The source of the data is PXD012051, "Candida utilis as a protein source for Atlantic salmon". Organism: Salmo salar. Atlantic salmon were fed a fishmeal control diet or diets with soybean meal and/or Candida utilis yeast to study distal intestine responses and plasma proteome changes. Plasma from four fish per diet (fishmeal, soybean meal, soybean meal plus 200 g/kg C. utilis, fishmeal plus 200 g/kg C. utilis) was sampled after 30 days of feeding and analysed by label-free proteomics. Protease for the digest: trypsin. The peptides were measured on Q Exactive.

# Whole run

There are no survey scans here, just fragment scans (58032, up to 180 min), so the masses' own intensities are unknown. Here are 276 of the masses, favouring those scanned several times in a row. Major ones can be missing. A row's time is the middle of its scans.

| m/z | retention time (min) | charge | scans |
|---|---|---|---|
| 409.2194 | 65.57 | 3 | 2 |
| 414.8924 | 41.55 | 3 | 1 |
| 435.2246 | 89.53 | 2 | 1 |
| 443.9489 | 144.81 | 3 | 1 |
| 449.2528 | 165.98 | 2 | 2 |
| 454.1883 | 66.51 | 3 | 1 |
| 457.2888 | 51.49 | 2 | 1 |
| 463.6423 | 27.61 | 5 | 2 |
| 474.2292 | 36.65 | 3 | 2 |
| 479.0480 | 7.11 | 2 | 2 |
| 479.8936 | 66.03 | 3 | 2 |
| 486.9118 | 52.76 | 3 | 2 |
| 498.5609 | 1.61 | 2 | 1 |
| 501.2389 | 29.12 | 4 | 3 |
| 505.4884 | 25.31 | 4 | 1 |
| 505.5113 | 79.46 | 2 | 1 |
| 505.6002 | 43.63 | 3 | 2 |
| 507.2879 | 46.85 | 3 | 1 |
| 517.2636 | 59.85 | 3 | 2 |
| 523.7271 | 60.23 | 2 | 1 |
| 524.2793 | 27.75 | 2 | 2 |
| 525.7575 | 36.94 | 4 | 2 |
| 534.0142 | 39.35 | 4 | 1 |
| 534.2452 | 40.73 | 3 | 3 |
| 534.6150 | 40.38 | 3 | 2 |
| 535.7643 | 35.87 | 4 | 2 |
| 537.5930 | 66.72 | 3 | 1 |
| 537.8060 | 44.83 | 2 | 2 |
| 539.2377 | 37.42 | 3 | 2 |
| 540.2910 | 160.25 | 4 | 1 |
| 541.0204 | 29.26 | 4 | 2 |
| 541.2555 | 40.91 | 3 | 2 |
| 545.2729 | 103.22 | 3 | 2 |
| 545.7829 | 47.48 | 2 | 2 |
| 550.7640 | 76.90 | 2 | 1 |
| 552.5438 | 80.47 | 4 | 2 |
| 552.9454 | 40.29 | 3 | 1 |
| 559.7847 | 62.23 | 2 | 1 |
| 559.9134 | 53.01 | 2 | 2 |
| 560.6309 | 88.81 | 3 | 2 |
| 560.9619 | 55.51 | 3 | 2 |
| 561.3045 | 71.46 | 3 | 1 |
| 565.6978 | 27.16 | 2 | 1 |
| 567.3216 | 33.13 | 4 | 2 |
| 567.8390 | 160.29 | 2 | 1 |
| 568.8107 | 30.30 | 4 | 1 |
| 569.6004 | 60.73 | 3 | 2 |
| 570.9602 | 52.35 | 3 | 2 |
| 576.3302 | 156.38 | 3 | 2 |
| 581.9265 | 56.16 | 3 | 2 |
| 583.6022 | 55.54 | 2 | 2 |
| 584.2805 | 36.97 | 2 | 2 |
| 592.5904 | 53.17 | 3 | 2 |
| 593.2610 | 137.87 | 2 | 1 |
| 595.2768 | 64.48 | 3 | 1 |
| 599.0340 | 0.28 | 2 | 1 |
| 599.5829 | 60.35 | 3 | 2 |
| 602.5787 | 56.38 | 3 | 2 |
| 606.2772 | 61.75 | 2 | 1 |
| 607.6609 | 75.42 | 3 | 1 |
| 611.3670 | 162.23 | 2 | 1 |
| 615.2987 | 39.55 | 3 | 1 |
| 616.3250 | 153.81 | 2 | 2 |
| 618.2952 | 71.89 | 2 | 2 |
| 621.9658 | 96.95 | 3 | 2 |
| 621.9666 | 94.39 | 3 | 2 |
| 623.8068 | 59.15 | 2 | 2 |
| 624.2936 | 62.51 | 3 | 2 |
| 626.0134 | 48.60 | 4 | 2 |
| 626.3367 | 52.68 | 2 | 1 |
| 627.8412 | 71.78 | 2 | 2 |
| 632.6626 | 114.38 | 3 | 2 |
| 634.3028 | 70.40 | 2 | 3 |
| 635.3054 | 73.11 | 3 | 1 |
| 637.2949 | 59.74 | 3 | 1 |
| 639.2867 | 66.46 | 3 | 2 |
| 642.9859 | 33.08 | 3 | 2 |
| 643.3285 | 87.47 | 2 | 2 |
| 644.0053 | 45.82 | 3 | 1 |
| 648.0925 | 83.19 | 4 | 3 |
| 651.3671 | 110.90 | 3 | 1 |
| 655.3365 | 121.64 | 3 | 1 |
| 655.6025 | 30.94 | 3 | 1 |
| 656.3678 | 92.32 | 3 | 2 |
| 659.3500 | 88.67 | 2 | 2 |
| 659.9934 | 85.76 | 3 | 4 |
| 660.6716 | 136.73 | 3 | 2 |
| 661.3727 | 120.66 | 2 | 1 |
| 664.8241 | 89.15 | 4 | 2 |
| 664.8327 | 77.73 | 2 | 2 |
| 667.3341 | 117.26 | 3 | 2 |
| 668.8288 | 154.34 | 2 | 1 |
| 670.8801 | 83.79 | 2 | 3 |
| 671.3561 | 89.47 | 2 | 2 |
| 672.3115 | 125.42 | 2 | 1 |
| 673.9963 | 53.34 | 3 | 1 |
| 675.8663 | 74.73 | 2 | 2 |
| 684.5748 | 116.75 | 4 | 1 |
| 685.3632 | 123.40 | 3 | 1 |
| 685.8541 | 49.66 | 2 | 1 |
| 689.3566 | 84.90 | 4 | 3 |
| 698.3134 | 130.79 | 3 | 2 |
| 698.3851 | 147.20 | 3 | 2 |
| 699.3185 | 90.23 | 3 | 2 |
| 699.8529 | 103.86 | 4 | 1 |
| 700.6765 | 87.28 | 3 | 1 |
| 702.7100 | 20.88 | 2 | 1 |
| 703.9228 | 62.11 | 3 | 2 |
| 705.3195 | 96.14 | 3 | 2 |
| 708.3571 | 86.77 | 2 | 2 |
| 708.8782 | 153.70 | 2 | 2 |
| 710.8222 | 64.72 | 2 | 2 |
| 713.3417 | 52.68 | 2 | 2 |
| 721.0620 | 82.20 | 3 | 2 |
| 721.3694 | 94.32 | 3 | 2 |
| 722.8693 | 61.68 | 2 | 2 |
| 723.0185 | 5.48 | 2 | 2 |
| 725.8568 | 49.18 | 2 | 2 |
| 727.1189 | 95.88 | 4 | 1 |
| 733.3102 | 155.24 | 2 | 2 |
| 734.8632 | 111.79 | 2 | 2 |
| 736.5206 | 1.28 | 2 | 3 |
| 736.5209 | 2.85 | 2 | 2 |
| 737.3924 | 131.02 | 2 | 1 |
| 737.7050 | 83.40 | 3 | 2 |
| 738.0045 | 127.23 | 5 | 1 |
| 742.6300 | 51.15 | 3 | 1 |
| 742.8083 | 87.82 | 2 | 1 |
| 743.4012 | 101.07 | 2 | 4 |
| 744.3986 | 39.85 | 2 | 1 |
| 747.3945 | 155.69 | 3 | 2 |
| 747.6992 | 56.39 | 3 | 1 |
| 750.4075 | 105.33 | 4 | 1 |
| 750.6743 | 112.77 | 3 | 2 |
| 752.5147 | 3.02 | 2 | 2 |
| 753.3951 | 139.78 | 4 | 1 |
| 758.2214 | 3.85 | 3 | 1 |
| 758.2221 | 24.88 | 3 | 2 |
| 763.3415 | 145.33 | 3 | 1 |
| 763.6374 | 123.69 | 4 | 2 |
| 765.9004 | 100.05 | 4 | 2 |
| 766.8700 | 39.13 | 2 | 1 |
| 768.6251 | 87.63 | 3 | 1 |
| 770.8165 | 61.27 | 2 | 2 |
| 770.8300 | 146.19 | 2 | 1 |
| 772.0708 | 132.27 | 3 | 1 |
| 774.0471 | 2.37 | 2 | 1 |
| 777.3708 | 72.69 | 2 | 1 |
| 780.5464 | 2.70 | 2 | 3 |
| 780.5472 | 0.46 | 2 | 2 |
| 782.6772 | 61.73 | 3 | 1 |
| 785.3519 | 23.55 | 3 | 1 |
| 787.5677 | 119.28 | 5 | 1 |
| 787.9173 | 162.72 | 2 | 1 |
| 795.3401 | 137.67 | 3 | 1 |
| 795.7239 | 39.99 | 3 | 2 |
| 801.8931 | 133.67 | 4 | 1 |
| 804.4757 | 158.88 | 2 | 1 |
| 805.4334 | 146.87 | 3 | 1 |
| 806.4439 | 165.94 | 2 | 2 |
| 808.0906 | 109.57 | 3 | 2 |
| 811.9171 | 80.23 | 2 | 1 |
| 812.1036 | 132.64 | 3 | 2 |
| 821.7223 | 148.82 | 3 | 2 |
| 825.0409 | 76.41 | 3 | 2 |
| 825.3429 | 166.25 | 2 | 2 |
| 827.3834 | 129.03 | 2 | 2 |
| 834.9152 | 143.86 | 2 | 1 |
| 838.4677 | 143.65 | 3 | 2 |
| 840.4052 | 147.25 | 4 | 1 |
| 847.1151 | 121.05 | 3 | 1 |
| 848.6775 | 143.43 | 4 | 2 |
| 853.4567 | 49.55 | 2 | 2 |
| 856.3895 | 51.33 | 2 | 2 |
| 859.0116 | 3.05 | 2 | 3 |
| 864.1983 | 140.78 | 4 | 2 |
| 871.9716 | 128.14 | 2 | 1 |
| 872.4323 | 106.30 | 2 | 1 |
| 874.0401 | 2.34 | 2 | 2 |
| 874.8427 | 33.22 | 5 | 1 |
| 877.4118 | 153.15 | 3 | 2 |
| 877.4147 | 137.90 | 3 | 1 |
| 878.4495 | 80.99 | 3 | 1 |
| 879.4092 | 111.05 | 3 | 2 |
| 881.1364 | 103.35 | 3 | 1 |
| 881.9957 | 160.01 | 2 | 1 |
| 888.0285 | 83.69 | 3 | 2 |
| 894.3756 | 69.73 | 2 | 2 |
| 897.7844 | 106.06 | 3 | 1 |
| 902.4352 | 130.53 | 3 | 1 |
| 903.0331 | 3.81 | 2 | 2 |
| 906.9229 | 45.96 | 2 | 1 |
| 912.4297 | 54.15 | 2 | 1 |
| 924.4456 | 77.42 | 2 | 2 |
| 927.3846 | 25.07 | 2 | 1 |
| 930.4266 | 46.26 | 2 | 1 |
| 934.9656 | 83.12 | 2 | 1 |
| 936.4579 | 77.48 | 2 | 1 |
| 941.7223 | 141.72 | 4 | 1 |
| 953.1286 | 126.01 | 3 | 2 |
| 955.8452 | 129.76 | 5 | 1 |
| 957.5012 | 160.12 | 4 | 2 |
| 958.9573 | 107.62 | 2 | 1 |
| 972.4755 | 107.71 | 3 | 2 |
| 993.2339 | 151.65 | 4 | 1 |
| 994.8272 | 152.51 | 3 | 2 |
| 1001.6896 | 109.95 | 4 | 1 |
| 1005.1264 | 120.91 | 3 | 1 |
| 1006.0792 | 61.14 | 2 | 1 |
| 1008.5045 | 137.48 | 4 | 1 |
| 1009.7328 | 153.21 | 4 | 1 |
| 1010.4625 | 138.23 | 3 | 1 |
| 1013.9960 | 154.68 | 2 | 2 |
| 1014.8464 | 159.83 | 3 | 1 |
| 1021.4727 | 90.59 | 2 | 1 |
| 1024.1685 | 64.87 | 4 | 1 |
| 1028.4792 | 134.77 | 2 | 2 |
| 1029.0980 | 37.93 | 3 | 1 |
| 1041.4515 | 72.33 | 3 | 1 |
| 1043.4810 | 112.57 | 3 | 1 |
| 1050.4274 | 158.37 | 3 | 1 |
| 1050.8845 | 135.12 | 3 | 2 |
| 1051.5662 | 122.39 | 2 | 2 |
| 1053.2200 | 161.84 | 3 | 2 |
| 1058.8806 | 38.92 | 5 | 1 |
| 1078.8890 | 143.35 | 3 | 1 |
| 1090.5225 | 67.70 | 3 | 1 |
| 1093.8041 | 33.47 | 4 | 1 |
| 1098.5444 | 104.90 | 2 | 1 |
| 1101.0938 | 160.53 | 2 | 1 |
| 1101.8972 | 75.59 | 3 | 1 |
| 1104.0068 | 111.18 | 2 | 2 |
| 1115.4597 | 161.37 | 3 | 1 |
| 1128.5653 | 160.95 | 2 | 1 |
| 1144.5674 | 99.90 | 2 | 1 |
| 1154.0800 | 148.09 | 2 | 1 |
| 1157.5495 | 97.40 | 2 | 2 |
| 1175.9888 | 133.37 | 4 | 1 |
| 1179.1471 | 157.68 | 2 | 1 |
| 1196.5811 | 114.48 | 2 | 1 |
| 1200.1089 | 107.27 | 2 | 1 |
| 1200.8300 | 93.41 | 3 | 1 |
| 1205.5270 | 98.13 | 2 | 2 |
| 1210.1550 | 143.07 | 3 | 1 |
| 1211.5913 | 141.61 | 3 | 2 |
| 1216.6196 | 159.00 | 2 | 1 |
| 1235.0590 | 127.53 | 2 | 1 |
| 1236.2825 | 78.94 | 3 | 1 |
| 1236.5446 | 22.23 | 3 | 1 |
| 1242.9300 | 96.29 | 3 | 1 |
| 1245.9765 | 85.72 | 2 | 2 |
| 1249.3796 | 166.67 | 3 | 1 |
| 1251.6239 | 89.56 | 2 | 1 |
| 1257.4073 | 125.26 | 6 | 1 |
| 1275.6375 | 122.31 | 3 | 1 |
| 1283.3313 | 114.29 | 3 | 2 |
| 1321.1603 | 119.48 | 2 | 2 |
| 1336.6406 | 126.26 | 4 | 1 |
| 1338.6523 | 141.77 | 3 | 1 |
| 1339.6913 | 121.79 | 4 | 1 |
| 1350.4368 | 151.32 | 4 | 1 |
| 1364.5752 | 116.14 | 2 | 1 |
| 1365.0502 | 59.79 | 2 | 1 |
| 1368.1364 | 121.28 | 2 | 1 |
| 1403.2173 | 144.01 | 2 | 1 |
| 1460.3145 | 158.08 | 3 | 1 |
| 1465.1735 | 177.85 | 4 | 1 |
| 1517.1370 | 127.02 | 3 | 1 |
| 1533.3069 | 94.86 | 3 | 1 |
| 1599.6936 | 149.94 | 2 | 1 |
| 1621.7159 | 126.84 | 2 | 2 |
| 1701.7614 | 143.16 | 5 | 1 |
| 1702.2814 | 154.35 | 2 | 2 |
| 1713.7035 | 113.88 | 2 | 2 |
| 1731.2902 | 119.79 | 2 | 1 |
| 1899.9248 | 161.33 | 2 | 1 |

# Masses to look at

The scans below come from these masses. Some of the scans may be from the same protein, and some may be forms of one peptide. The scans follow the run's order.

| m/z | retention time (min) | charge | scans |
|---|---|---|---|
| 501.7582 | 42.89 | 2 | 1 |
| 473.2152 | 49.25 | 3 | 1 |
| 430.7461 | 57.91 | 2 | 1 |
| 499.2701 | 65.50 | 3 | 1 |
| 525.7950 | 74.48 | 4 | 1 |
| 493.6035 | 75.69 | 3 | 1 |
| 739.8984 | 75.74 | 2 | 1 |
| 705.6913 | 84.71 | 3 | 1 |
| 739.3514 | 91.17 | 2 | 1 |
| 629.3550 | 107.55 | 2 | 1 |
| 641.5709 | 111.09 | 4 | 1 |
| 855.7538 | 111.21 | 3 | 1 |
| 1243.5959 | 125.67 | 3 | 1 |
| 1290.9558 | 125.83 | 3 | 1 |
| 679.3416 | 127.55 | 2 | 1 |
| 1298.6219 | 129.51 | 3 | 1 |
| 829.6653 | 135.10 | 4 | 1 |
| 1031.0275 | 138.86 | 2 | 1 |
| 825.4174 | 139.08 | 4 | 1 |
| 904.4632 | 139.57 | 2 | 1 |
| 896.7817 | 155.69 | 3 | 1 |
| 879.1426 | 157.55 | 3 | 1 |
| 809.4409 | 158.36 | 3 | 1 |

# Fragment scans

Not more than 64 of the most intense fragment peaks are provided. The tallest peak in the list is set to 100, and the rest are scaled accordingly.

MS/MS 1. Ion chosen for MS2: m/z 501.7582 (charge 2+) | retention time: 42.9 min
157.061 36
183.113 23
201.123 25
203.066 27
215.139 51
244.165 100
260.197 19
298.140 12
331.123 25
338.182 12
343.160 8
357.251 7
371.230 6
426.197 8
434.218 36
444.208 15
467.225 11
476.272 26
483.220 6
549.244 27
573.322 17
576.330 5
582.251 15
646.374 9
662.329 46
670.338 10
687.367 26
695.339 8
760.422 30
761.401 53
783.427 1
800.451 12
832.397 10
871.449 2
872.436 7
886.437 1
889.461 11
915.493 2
Likeliest peptide: SDLNSEIPK (confident)
Protein: Apolipoprotein B-100 (apoba, A0A1S3SQ44)
Peak annotations:
203.066 b2
244.165 y2
298.140 b3-18
331.123 internal NSE
343.160 internal DLN
357.251 y3
444.208 internal LNSE
573.322 y5
670.338 y6-17
687.367 y6
783.427 y7-17
800.451 y7
Apparently also in the isolation window: IENAVSELK (2+), giving y2 260.197, y4 476.272, y6 646.374, y7 760.422, y8 889.461

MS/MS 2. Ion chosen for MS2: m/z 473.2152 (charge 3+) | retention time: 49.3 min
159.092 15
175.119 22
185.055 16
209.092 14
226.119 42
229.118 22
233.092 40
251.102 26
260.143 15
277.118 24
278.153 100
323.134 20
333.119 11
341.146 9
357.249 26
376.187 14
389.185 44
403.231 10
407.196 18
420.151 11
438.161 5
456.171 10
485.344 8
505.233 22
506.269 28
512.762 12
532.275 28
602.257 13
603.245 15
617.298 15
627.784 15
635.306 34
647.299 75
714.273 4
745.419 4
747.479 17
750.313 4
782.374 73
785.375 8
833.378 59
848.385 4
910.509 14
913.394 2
Likeliest peptide: YDDNKFEVEMK (confident)
Protein: Apolipoprotein B-100 (apoba, A0A1S3SQ44)
Peak annotations:
251.102 a2
260.143 y2-18
278.153 y2
376.187 internal FEV
389.185 y3-18
407.196 y3
505.233 internal FEVE
506.269 y4
512.762 y8^2+
617.298 y5-18
627.784 y10^2+
635.306 y5
782.374 y6

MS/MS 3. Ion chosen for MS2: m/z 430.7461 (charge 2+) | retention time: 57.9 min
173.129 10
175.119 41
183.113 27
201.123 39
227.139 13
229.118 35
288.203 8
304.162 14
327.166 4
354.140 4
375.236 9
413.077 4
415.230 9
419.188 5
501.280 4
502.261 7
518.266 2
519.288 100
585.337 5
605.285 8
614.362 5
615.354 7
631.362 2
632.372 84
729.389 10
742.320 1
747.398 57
Likeliest peptide: LDLSGSLR (confident)
Protein: Apolipoprotein B-100 (apoba, A0A1S3SQ44)
Peak annotations:
175.119 y1
201.123 a2
229.118 b2
288.203 y2
375.236 y3
415.230 y4-17
501.280 y5-18
502.261 y5-17
519.288 y5
614.362 y6-18
632.372 y6
729.389 y7-18
747.398 y7

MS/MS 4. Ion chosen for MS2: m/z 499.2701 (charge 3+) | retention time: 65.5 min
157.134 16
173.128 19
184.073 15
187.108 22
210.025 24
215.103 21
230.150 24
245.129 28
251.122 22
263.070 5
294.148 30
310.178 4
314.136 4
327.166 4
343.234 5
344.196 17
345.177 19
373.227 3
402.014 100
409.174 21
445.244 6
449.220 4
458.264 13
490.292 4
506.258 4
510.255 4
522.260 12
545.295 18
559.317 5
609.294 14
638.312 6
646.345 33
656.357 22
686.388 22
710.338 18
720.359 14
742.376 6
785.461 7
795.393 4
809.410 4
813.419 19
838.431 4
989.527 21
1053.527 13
Likeliest peptide: VDVKPFVTSIDM(+15.99)K at M+1 (confident)
Protein: Apolipoprotein B-100 (apoba, A0A1S3SQ44)
Peak annotations:
187.108 a2
215.103 b2
230.150 y2-64
294.148 y2
344.196 internal PFV
345.177 y3-64
373.227 internal KPF
409.174 y3
445.244 internal PFVT
458.264 y4-64
522.260 y4
545.295 y5-64
609.294 y5
646.345 y6-64
686.388 b6
710.338 y6
785.461 b7
809.410 y7
989.527 y9-64
1053.527 y9

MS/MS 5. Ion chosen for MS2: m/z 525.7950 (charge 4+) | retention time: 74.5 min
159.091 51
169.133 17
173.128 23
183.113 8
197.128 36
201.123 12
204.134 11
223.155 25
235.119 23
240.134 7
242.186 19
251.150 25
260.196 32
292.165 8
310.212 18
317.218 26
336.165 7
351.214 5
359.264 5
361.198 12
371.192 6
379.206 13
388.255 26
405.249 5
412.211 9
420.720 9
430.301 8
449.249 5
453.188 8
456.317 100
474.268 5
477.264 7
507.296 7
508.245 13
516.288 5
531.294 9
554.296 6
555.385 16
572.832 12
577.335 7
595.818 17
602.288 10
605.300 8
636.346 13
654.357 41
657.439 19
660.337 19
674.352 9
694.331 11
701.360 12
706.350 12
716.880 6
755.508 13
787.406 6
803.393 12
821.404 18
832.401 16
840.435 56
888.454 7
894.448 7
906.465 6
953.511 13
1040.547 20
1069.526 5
Likeliest peptide: LKTPHIQELSLWEHAGLK (confident)
Protein: Apolipoprotein B-100 (apoba, A0A1S3SQ44)
Peak annotations:
159.091 Imm-W
242.186 b2
260.196 y2
317.218 y3
336.165 internal TPH
371.192 internal IQE
379.206 internal HIQ
388.255 y4
412.211 y7-17^2+
420.720 y7^2+
449.249 internal TPHI
453.188 internal WEH
474.268 b8^2+
477.264 y8^2+
554.296 y14^3+
605.300 internal PHIQE
636.346 y6-18
654.357 y6
840.435 y7
953.511 y8
1040.547 y9

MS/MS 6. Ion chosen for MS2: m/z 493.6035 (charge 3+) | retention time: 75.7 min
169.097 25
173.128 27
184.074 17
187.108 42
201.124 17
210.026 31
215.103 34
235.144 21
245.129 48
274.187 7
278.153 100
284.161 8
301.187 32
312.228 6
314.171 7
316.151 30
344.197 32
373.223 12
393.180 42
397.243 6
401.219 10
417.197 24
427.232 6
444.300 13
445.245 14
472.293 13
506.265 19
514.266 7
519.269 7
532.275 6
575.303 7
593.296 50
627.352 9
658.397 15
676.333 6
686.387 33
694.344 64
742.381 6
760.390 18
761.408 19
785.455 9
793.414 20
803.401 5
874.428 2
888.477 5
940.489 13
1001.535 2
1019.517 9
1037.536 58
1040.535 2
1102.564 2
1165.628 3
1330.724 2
Likeliest peptide: VDVKPFVTSIDMK (confident)
Protein: Apolipoprotein B-100 (apoba, A0A1S3SQ44)
Peak annotations:
173.128 internal VT-28
187.108 a2
201.124 internal VT
215.103 b2
245.129 internal PF
278.153 y2
314.171 b3
316.151 internal SID
344.197 internal PFV
373.223 internal KPF
393.180 y3
417.197 internal TSID
445.245 internal PFVT
472.293 internal VKPF
506.265 y4
519.269 y9^2+
532.275 internal PFVTS
593.296 y5
658.397 a6
676.333 y6-18
686.387 b6
694.344 y6
785.455 b7
793.414 y7
940.489 y8
1019.517 y9-18
1037.536 y9
1165.628 y10

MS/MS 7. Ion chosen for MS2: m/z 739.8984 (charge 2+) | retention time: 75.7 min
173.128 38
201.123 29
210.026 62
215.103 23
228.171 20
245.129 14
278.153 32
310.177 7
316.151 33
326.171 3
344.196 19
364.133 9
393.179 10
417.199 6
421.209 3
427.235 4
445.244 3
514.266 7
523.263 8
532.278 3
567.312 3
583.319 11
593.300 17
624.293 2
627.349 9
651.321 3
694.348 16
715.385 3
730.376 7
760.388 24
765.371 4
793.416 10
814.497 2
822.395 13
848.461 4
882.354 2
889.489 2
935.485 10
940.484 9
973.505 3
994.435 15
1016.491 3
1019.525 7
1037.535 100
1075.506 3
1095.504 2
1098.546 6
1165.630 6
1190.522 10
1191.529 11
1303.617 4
The same neutral mass as scan 6, at another charge and at about the same time. Shared peaks include that scan's y2, y3, y5, y6, y7, y8, y9 and y10.
Likeliest peptide: VDVKPFVTSIDMK (confident)
Protein: Apolipoprotein B-100 (apoba, A0A1S3SQ44)
Peak annotations:
215.103 b2
278.153 y2
316.151 internal SID
344.196 internal PFV
393.179 y3
417.199 internal TSID
445.244 internal PFVT
532.278 internal PFVTS
583.319 y10^2+
593.300 y5
694.348 y6
793.416 y7
940.484 y8
1019.525 y9-18
1037.535 y9
1165.630 y10

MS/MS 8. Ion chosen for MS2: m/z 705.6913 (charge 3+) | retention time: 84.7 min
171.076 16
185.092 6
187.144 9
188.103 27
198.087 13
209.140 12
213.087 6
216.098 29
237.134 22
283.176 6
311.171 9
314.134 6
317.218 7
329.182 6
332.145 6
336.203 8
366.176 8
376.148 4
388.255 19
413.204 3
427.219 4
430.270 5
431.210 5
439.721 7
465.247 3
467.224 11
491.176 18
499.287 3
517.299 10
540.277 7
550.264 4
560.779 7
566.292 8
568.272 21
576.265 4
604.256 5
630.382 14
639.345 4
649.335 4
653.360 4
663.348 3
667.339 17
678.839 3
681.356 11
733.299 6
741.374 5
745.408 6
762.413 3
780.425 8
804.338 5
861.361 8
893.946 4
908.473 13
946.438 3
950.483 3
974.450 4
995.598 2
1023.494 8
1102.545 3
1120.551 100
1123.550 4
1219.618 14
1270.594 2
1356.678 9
Likeliest peptide: NTLTTEVHVPDYDIEAGIK (confident)
Protein: Apolipoprotein B-100 (apoba, A0A1S3SQ44)
Peak annotations:
185.092 internal PD-28
188.103 a2
198.087 b2-18
209.140 internal VH-28
213.087 internal PD
216.098 b2
237.134 internal VH
311.171 b3-18
314.134 internal TTE-18
317.218 y3
329.182 b3
332.145 internal TTE
336.203 internal VHV
366.176 internal EVH
376.148 internal PDY
388.255 y4
413.204 b4-17
431.210 internal TTEV
439.721 b8-18^2+
465.247 internal EVHV
467.224 internal TEVH
491.176 internal PDYD
499.287 y5-18
517.299 y5
560.779 y10^2+
604.256 internal PDYDI
630.382 y6
678.839 y12^2+
733.299 internal PDYDIE
741.374 b7-18
745.408 y7
893.946 y16^2+
908.473 y8
950.483 y17^2+
1023.494 y9
1102.545 y10-18
1120.551 y10
1219.618 y11
1356.678 y12

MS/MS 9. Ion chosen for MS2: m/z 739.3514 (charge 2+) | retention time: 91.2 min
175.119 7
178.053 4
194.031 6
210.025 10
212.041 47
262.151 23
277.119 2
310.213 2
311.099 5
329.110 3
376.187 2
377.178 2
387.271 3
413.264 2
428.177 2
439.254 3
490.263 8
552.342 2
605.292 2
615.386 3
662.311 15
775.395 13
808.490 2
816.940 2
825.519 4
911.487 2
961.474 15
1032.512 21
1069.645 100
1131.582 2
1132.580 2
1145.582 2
Likeliest peptide: GDSSVAWLGDIDSR (confident)
Protein: Apolipoprotein B-100 (apoba, A0A1S3SQ44)
Peak annotations:
175.119 y1
262.151 y2
329.110 b4-18
377.178 y3
428.177 b5-18
490.263 y4
605.292 y5
662.311 y6
775.395 y7
961.474 y8
1032.512 y9
1131.582 y10
1132.580 y10 isotope

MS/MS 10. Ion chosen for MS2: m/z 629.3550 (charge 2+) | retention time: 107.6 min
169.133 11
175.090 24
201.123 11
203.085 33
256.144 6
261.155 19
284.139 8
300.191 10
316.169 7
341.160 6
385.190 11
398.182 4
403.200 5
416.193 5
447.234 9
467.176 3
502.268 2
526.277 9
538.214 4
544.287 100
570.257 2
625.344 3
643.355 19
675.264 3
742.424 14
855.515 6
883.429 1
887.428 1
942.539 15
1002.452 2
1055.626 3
Likeliest peptide: MAISLVVPWGGK (confident)
Protein: Apolipoprotein B-100 (apoba, A0A1S3SQ44)
Peak annotations:
175.090 a2
201.123 internal IS
203.085 b2
256.144 internal PW-28
261.155 y3
284.139 internal PW
300.191 internal SLV
316.169 b3
341.160 internal PWG
385.190 b4-18
398.182 internal PWGG
403.200 b4
447.234 y4
544.287 y5
643.355 y6
742.424 y7
855.515 y8
942.539 y9
1055.626 y10

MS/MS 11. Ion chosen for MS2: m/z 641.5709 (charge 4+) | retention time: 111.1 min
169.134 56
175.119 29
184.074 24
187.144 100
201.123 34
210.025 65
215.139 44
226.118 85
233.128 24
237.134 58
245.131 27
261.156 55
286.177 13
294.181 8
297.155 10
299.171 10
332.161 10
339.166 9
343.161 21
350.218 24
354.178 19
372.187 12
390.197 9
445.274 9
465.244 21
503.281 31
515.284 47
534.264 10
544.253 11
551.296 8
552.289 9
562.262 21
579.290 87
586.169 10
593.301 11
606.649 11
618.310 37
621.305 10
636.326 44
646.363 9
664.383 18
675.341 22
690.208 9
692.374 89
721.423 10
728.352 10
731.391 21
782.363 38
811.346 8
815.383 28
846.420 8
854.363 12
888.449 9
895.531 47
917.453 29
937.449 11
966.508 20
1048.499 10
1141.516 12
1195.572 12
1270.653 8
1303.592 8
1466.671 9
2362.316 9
Likeliest peptide: VHLDNLPQQVSHFMADIDLENK (confident)
Protein: Apolipoprotein B-100 (apoba, A0A1S3SQ44)
Peak annotations:
233.128 b4^2+
237.134 b2
261.156 y2
343.161 internal LDN
350.218 b3
354.178 internal PQQ
372.187 y3-18
390.197 y3
465.244 b4
503.281 y4
551.296 a5
562.262 b5-17
579.290 b5
618.310 y5
675.341 b6-17
692.374 b6
731.391 y6
846.420 y7
917.453 y8
1048.499 y9
1195.572 y10

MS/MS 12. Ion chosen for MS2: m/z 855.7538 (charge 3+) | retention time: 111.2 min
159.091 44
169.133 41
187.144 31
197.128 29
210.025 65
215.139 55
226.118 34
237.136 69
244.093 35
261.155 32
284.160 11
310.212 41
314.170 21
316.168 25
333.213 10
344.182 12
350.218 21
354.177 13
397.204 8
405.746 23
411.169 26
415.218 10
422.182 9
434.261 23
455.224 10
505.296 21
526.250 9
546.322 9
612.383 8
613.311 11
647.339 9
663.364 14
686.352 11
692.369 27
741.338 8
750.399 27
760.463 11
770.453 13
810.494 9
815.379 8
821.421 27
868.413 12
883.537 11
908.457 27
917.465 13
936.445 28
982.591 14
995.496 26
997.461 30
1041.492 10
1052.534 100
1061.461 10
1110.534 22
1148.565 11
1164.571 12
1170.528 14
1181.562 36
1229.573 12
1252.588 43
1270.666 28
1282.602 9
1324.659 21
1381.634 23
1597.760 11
Likeliest peptide: no peptide assigned

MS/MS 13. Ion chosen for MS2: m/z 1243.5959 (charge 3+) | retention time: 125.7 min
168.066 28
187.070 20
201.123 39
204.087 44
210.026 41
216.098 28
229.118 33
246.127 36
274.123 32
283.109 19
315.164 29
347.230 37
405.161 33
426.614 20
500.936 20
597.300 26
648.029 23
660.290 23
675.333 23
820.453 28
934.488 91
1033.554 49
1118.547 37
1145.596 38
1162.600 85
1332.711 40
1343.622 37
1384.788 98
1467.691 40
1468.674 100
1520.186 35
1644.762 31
Likeliest peptide: VESQADDATNQAYSLLTGSLN(+0.98)TDGLEVNSEGSLTVK at M+1 (doubtful) / VESQADDATN(+0.98)QAYSLLTGSLNTDGLEVNSEGSLTVK at M+1 (doubtful) / VESQADDATNQAYSLLTGSLNTDGLEVNSEGSLTVK at M+2 (doubtful)
Protein: Apolipoprotein B-100 (apoba, A0A1S3SQ44), if the peptide is right
Peak annotations (top candidate):
201.123 a2
229.118 b2
347.230 y3
820.453 y8
934.488 y9
1033.554 y10
1162.600 y11
1332.711 y13

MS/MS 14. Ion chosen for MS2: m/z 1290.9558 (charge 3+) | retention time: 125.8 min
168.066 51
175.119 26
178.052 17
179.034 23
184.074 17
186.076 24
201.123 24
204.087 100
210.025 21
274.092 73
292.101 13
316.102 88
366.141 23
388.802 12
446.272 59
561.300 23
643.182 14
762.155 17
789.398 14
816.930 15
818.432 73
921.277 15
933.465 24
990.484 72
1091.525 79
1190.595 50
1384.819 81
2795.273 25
Likeliest peptide: IEASSPLGLQTSLYYSAM(+15.99)SESTSEEVTGDGSLDGTIR at M+3 (tentative)
Protein: Apolipoprotein B-100 (apoba, A0A1S3SQ44), if the peptide is right
Peak annotations:
175.119 y1
446.272 y4
561.300 y5
818.432 y8
933.465 y9
990.484 y10
1091.525 y11
1190.595 y12

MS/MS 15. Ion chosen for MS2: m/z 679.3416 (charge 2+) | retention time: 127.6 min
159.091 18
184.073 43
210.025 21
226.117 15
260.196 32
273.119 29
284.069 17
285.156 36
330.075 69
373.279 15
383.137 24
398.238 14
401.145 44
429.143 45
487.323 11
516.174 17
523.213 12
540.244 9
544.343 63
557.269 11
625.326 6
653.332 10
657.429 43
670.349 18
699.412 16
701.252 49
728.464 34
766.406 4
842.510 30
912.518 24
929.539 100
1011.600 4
Likeliest peptide: C(+39.99)DAVSNALGNILK (leaning)
Protein: Apolipoprotein B-100 (apoba, A0A1S3SQ44), if the peptide is right
Peak annotations:
260.196 y2
273.119 internal SNA
285.156 internal LGN
330.075 b3
373.279 y3
398.238 internal LGNI
401.145 a4
429.143 b4
487.323 y4
516.174 b5
544.343 y5
657.429 y6
701.252 b7
728.464 y7
842.510 y8
912.518 y9-17
929.539 y9

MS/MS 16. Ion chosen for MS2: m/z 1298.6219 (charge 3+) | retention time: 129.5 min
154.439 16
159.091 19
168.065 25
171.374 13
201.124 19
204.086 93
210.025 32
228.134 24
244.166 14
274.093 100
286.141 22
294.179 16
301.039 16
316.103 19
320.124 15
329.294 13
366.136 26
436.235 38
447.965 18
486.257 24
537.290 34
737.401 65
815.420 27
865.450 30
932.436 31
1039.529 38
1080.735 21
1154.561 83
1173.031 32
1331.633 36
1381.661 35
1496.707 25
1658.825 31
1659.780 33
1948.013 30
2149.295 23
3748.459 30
Likeliest peptide: N(+0.98)GLVTSGTNSLQC(+57.02)SPLTFENIYNGGIDSSGASLTSTTK at M+1 (leaning) / NGLVTSGTNSLQC(+57.02)SPLTFENIYN(+0.98)GGIDSSGASLTSTTK at M+1 (doubtful)
Protein: Apolipoprotein B-100 (apoba, A0A1S3SQ44)
Peak annotations (top candidate):
228.134 internal GGI
286.141 b3
436.235 y4
486.257 b5
537.290 y5
737.401 y7
865.450 y9
932.436 b10
1039.529 y11
1154.561 y12
1381.661 y15

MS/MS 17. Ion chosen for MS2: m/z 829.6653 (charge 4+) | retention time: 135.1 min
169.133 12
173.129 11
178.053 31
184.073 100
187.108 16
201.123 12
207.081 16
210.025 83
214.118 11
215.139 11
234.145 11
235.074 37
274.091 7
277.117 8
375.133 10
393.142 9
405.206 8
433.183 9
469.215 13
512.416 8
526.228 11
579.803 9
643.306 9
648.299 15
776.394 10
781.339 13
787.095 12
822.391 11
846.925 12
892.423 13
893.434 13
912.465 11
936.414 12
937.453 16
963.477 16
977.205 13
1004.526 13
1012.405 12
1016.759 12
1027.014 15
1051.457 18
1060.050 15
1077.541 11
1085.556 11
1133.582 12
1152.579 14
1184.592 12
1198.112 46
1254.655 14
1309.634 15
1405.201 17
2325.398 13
Likeliest peptide: unknown

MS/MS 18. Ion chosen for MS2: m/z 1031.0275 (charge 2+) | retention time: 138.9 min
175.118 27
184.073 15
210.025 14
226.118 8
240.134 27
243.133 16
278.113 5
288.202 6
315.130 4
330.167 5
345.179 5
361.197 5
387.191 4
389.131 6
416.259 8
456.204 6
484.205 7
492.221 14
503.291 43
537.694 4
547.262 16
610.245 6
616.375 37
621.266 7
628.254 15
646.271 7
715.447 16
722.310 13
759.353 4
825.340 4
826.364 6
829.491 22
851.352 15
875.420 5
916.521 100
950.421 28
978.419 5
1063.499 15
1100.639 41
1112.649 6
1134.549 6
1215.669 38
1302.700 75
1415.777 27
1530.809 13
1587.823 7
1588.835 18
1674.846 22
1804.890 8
Likeliest peptide: GSIESGDLSDAISNVLSQIR (confident)
Protein: Apolipoprotein B-100 (apoba, A0A1S3SQ44)
Peak annotations:
175.118 y1
240.134 b3-18
243.133 internal IE
288.202 y2
330.167 internal SIE
387.191 b4
389.131 internal ESGD
416.259 y3
456.204 b5-18
503.291 y4
616.375 y5
628.254 b7-18
646.271 b7
715.447 y6
759.353 b8
829.491 y7
916.521 y8
1100.639 y10
1215.669 y11
1302.700 y12
1415.777 y13
1530.809 y14
1587.823 y15
1674.846 y16

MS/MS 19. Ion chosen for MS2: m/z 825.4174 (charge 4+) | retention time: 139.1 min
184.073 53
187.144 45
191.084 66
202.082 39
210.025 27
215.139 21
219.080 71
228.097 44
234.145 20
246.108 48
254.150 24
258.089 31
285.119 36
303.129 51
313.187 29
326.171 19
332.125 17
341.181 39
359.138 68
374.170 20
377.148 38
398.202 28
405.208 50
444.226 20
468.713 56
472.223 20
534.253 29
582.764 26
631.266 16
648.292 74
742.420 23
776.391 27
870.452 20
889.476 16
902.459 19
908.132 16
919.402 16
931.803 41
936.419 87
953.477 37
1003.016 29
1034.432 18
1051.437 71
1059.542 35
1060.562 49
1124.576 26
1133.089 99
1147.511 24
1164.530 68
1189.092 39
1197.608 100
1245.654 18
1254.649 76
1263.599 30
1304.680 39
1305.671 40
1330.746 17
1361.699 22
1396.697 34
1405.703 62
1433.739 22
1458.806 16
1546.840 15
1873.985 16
Likeliest peptide: MSGTISNTLEFLVRPFEIVLDC(+57.02)KNEGNSK (confident)
Protein: Apolipoprotein B-100 (apoba, A0A1S3SQ44)
Peak annotations:
184.073 internal SN-18
187.144 internal TI-28
191.084 a2
202.082 internal SN
215.139 internal TI
219.080 b2
228.097 internal SGT-18
234.145 y2
246.108 internal SGT
258.089 b3-18
285.119 internal SNT-18
303.129 internal SNT
359.138 b4-18
374.170 internal PFE
377.148 b4
405.208 y4
468.713 y8^2+
472.223 b5-18
534.253 y5
582.764 y10^2+
631.266 y6-17
648.292 y6
776.391 y7
908.132 y23^3+
936.419 y8
953.477 y16^2+
1003.016 y17^2+
1051.437 y9
1124.576 y19-17^2+
1133.089 y19^2+
1147.511 y10-17
1164.530 y10
1189.092 y20-17^2+
1197.608 y20^2+
1263.599 y11
1304.680 y22^2+
1361.699 y23^2+
1396.697 y24-17^2+

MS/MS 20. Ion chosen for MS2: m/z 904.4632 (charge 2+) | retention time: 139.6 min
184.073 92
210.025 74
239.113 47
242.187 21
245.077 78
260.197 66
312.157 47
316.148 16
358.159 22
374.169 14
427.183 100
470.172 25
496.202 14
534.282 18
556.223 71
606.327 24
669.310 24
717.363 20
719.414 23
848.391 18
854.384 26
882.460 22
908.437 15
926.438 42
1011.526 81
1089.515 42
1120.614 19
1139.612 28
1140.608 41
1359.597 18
Likeliest peptide: (-17.03)-QSIDELKEYIC(+57.02)SVIK (confident)
Protein: Apolipoprotein B-100 (apoba, A0A1S3SQ44)
Peak annotations:
242.187 y2-18
245.077 internal DE
260.197 y2
312.157 b3
316.148 internal SID
358.159 internal IDE
427.183 b4
556.223 b5
606.327 y5
669.310 b6
719.414 y6
908.437 b8-18
926.438 b8
1011.526 y8
1089.515 b9
1139.612 y9

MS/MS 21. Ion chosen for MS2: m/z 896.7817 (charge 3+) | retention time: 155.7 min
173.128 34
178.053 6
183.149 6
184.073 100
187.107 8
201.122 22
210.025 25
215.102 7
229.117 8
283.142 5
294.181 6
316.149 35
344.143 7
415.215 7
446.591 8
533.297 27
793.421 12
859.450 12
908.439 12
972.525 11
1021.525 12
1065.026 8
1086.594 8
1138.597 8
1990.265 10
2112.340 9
Likeliest peptide: SIDVEVMYDKVM(+15.99)QLLDGSINQFK (tentative) / SIDVEVM(+15.99)YDKVMQLLDGSINQFK (tentative)
Protein: Apolipoprotein B-100 (apoba, A0A1S3SQ44)
Peak annotations (top candidate):
173.128 a2
201.122 b2
294.181 y2
316.149 b3
344.143 internal DVE
415.215 b4
793.421 y7
908.439 y8
1021.525 y9

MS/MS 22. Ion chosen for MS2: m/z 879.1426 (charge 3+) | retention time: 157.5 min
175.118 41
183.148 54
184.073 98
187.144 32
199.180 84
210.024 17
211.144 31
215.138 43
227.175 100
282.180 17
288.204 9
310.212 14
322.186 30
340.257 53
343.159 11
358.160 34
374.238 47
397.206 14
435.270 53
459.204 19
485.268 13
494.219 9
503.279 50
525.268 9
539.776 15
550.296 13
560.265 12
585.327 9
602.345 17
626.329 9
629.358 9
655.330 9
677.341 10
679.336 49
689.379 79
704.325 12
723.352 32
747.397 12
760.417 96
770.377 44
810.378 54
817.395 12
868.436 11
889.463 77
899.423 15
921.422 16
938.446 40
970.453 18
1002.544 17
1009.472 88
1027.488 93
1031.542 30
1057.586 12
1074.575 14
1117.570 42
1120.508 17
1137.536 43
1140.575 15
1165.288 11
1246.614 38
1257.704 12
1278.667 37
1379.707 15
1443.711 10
Likeliest peptide: LIILTQEYTVTLEDLEASVENLK at M+1 (confident)
Protein: Apolipoprotein B-100 (apoba, A0A1S3SQ44)
Peak annotations:
199.180 a2
227.175 b2
340.257 b3
343.159 internal VEN
358.160 internal LED
374.238 y3
459.204 internal TLED
485.268 y4-18
503.279 y4
585.327 y5-17
602.345 y5
689.379 y6
760.417 y7
889.463 y8
1002.544 y9
1057.586 b9-18
1117.570 y10
1246.614 y11
1257.704 b11-18
1443.711 y13-17

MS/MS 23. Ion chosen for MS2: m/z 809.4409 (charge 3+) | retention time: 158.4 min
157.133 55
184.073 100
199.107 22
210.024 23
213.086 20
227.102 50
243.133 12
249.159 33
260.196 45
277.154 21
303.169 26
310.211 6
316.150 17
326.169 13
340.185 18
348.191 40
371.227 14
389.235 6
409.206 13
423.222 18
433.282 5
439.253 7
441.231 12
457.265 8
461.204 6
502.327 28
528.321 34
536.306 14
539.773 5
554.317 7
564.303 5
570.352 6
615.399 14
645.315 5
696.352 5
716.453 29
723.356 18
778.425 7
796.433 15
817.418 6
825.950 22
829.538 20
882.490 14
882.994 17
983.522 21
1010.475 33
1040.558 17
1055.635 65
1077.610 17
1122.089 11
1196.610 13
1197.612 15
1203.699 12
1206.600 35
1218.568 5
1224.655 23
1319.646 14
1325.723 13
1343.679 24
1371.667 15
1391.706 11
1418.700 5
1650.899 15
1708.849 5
Likeliest peptide: ALYLSDLPDLTFPEITILEIK + a sodium ion in place of a proton (+21.982 Da) (site open) (fairly confident)
Protein: Apolipoprotein B-100 (apoba, A0A1S3SQ44)
Peak annotations:
157.133 a2
199.107 internal PE-28
227.102 internal PE
243.133 internal EI
249.159 internal LY-28
260.196 y2
277.154 internal LY
316.150 internal LSD
326.169 internal DLP
340.185 internal PEI
348.191 b3
371.227 y3-18
389.235 y3
441.231 internal PEIT
457.265 internal EITI
502.327 y4
528.321 y9^2+
554.317 internal PEITI
615.399 y5
645.315 b6-18
716.453 y6
825.950 y14^2+
829.538 y7
882.490 y15^2+
882.994 y15^2+ isotope
983.522 y17^2+
1010.475 b9
1055.635 y9
1206.600 b11-18
1343.679 a12
1371.667 b12
1650.899 y14

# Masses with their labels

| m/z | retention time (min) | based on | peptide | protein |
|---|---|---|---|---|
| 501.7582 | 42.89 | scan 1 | SDLNSEIPK | apoba |
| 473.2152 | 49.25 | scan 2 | YDDNKFEVEMK | apoba |
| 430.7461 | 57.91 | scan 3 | LDLSGSLR | apoba |
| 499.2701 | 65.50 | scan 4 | VDVKPFVTSIDM(+15.99)K at M+1 | apoba |
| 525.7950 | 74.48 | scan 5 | LKTPHIQELSLWEHAGLK | apoba |
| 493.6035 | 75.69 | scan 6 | VDVKPFVTSIDMK | apoba |
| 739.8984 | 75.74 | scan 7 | VDVKPFVTSIDMK | apoba |
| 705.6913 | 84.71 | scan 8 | NTLTTEVHVPDYDIEAGIK | apoba |
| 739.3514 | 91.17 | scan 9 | GDSSVAWLGDIDSR | apoba |
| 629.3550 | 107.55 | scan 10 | MAISLVVPWGGK | apoba |
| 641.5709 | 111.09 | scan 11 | VHLDNLPQQVSHFMADIDLENK | apoba |
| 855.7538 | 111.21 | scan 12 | unassigned | - |
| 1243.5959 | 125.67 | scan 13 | VESQADDATNQAYSLLTGSLN(+0.98)TDGLEVNSEGSLTVK at M+1 (only a guess) | apoba, if the peptide is right |
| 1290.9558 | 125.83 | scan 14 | IEASSPLGLQTSLYYSAM(+15.99)SESTSEEVTGDGSLDGTIR at M+3 (uncertain) | apoba, if the peptide is right |
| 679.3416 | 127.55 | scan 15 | C(+39.99)DAVSNALGNILK (uncertain) | apoba, if the peptide is right |
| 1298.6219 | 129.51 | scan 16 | N(+0.98)GLVTSGTNSLQC(+57.02)SPLTFENIYNGGIDSSGASLTSTTK at M+1 (uncertain) | apoba |
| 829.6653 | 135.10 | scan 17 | unassigned | - |
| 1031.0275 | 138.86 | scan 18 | GSIESGDLSDAISNVLSQIR | apoba |
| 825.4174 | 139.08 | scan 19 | MSGTISNTLEFLVRPFEIVLDC(+57.02)KNEGNSK | apoba |
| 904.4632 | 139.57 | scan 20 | (-17.03)-QSIDELKEYIC(+57.02)SVIK | apoba |
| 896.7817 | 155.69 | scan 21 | SIDVEVMYDKVM(+15.99)QLLDGSINQFK (site uncertain) | apoba |
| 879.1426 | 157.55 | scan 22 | LIILTQEYTVTLEDLEASVENLK at M+1 | apoba |
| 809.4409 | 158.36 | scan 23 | ALYLSDLPDLTFPEITILEIK with a sodium ion in place of a proton (+21.982 Da) (unlocalised) | apoba |

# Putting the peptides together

- Scans 1, 2, 3, 4, 5, 6, 7, 8, 9, 10, 11, 16, 18, 19, 20, 21, 22 and 23: 16 peptides of Apolipoprotein B-100 (apoba, A0A1S3SQ44). These scans cover residues 1040-1058, 1150-1169, 1255-1266, 1611-1648, 1747-1759, 1782-1789, 2058-2079, 2087-2109, 2132-2151, 2187-2200, 2330-2352, 2358-2372, 2623-2643, 2961-2989 and 3074-3091 of its 4369 residues. Scans 13, 14 and 15 may belong here too.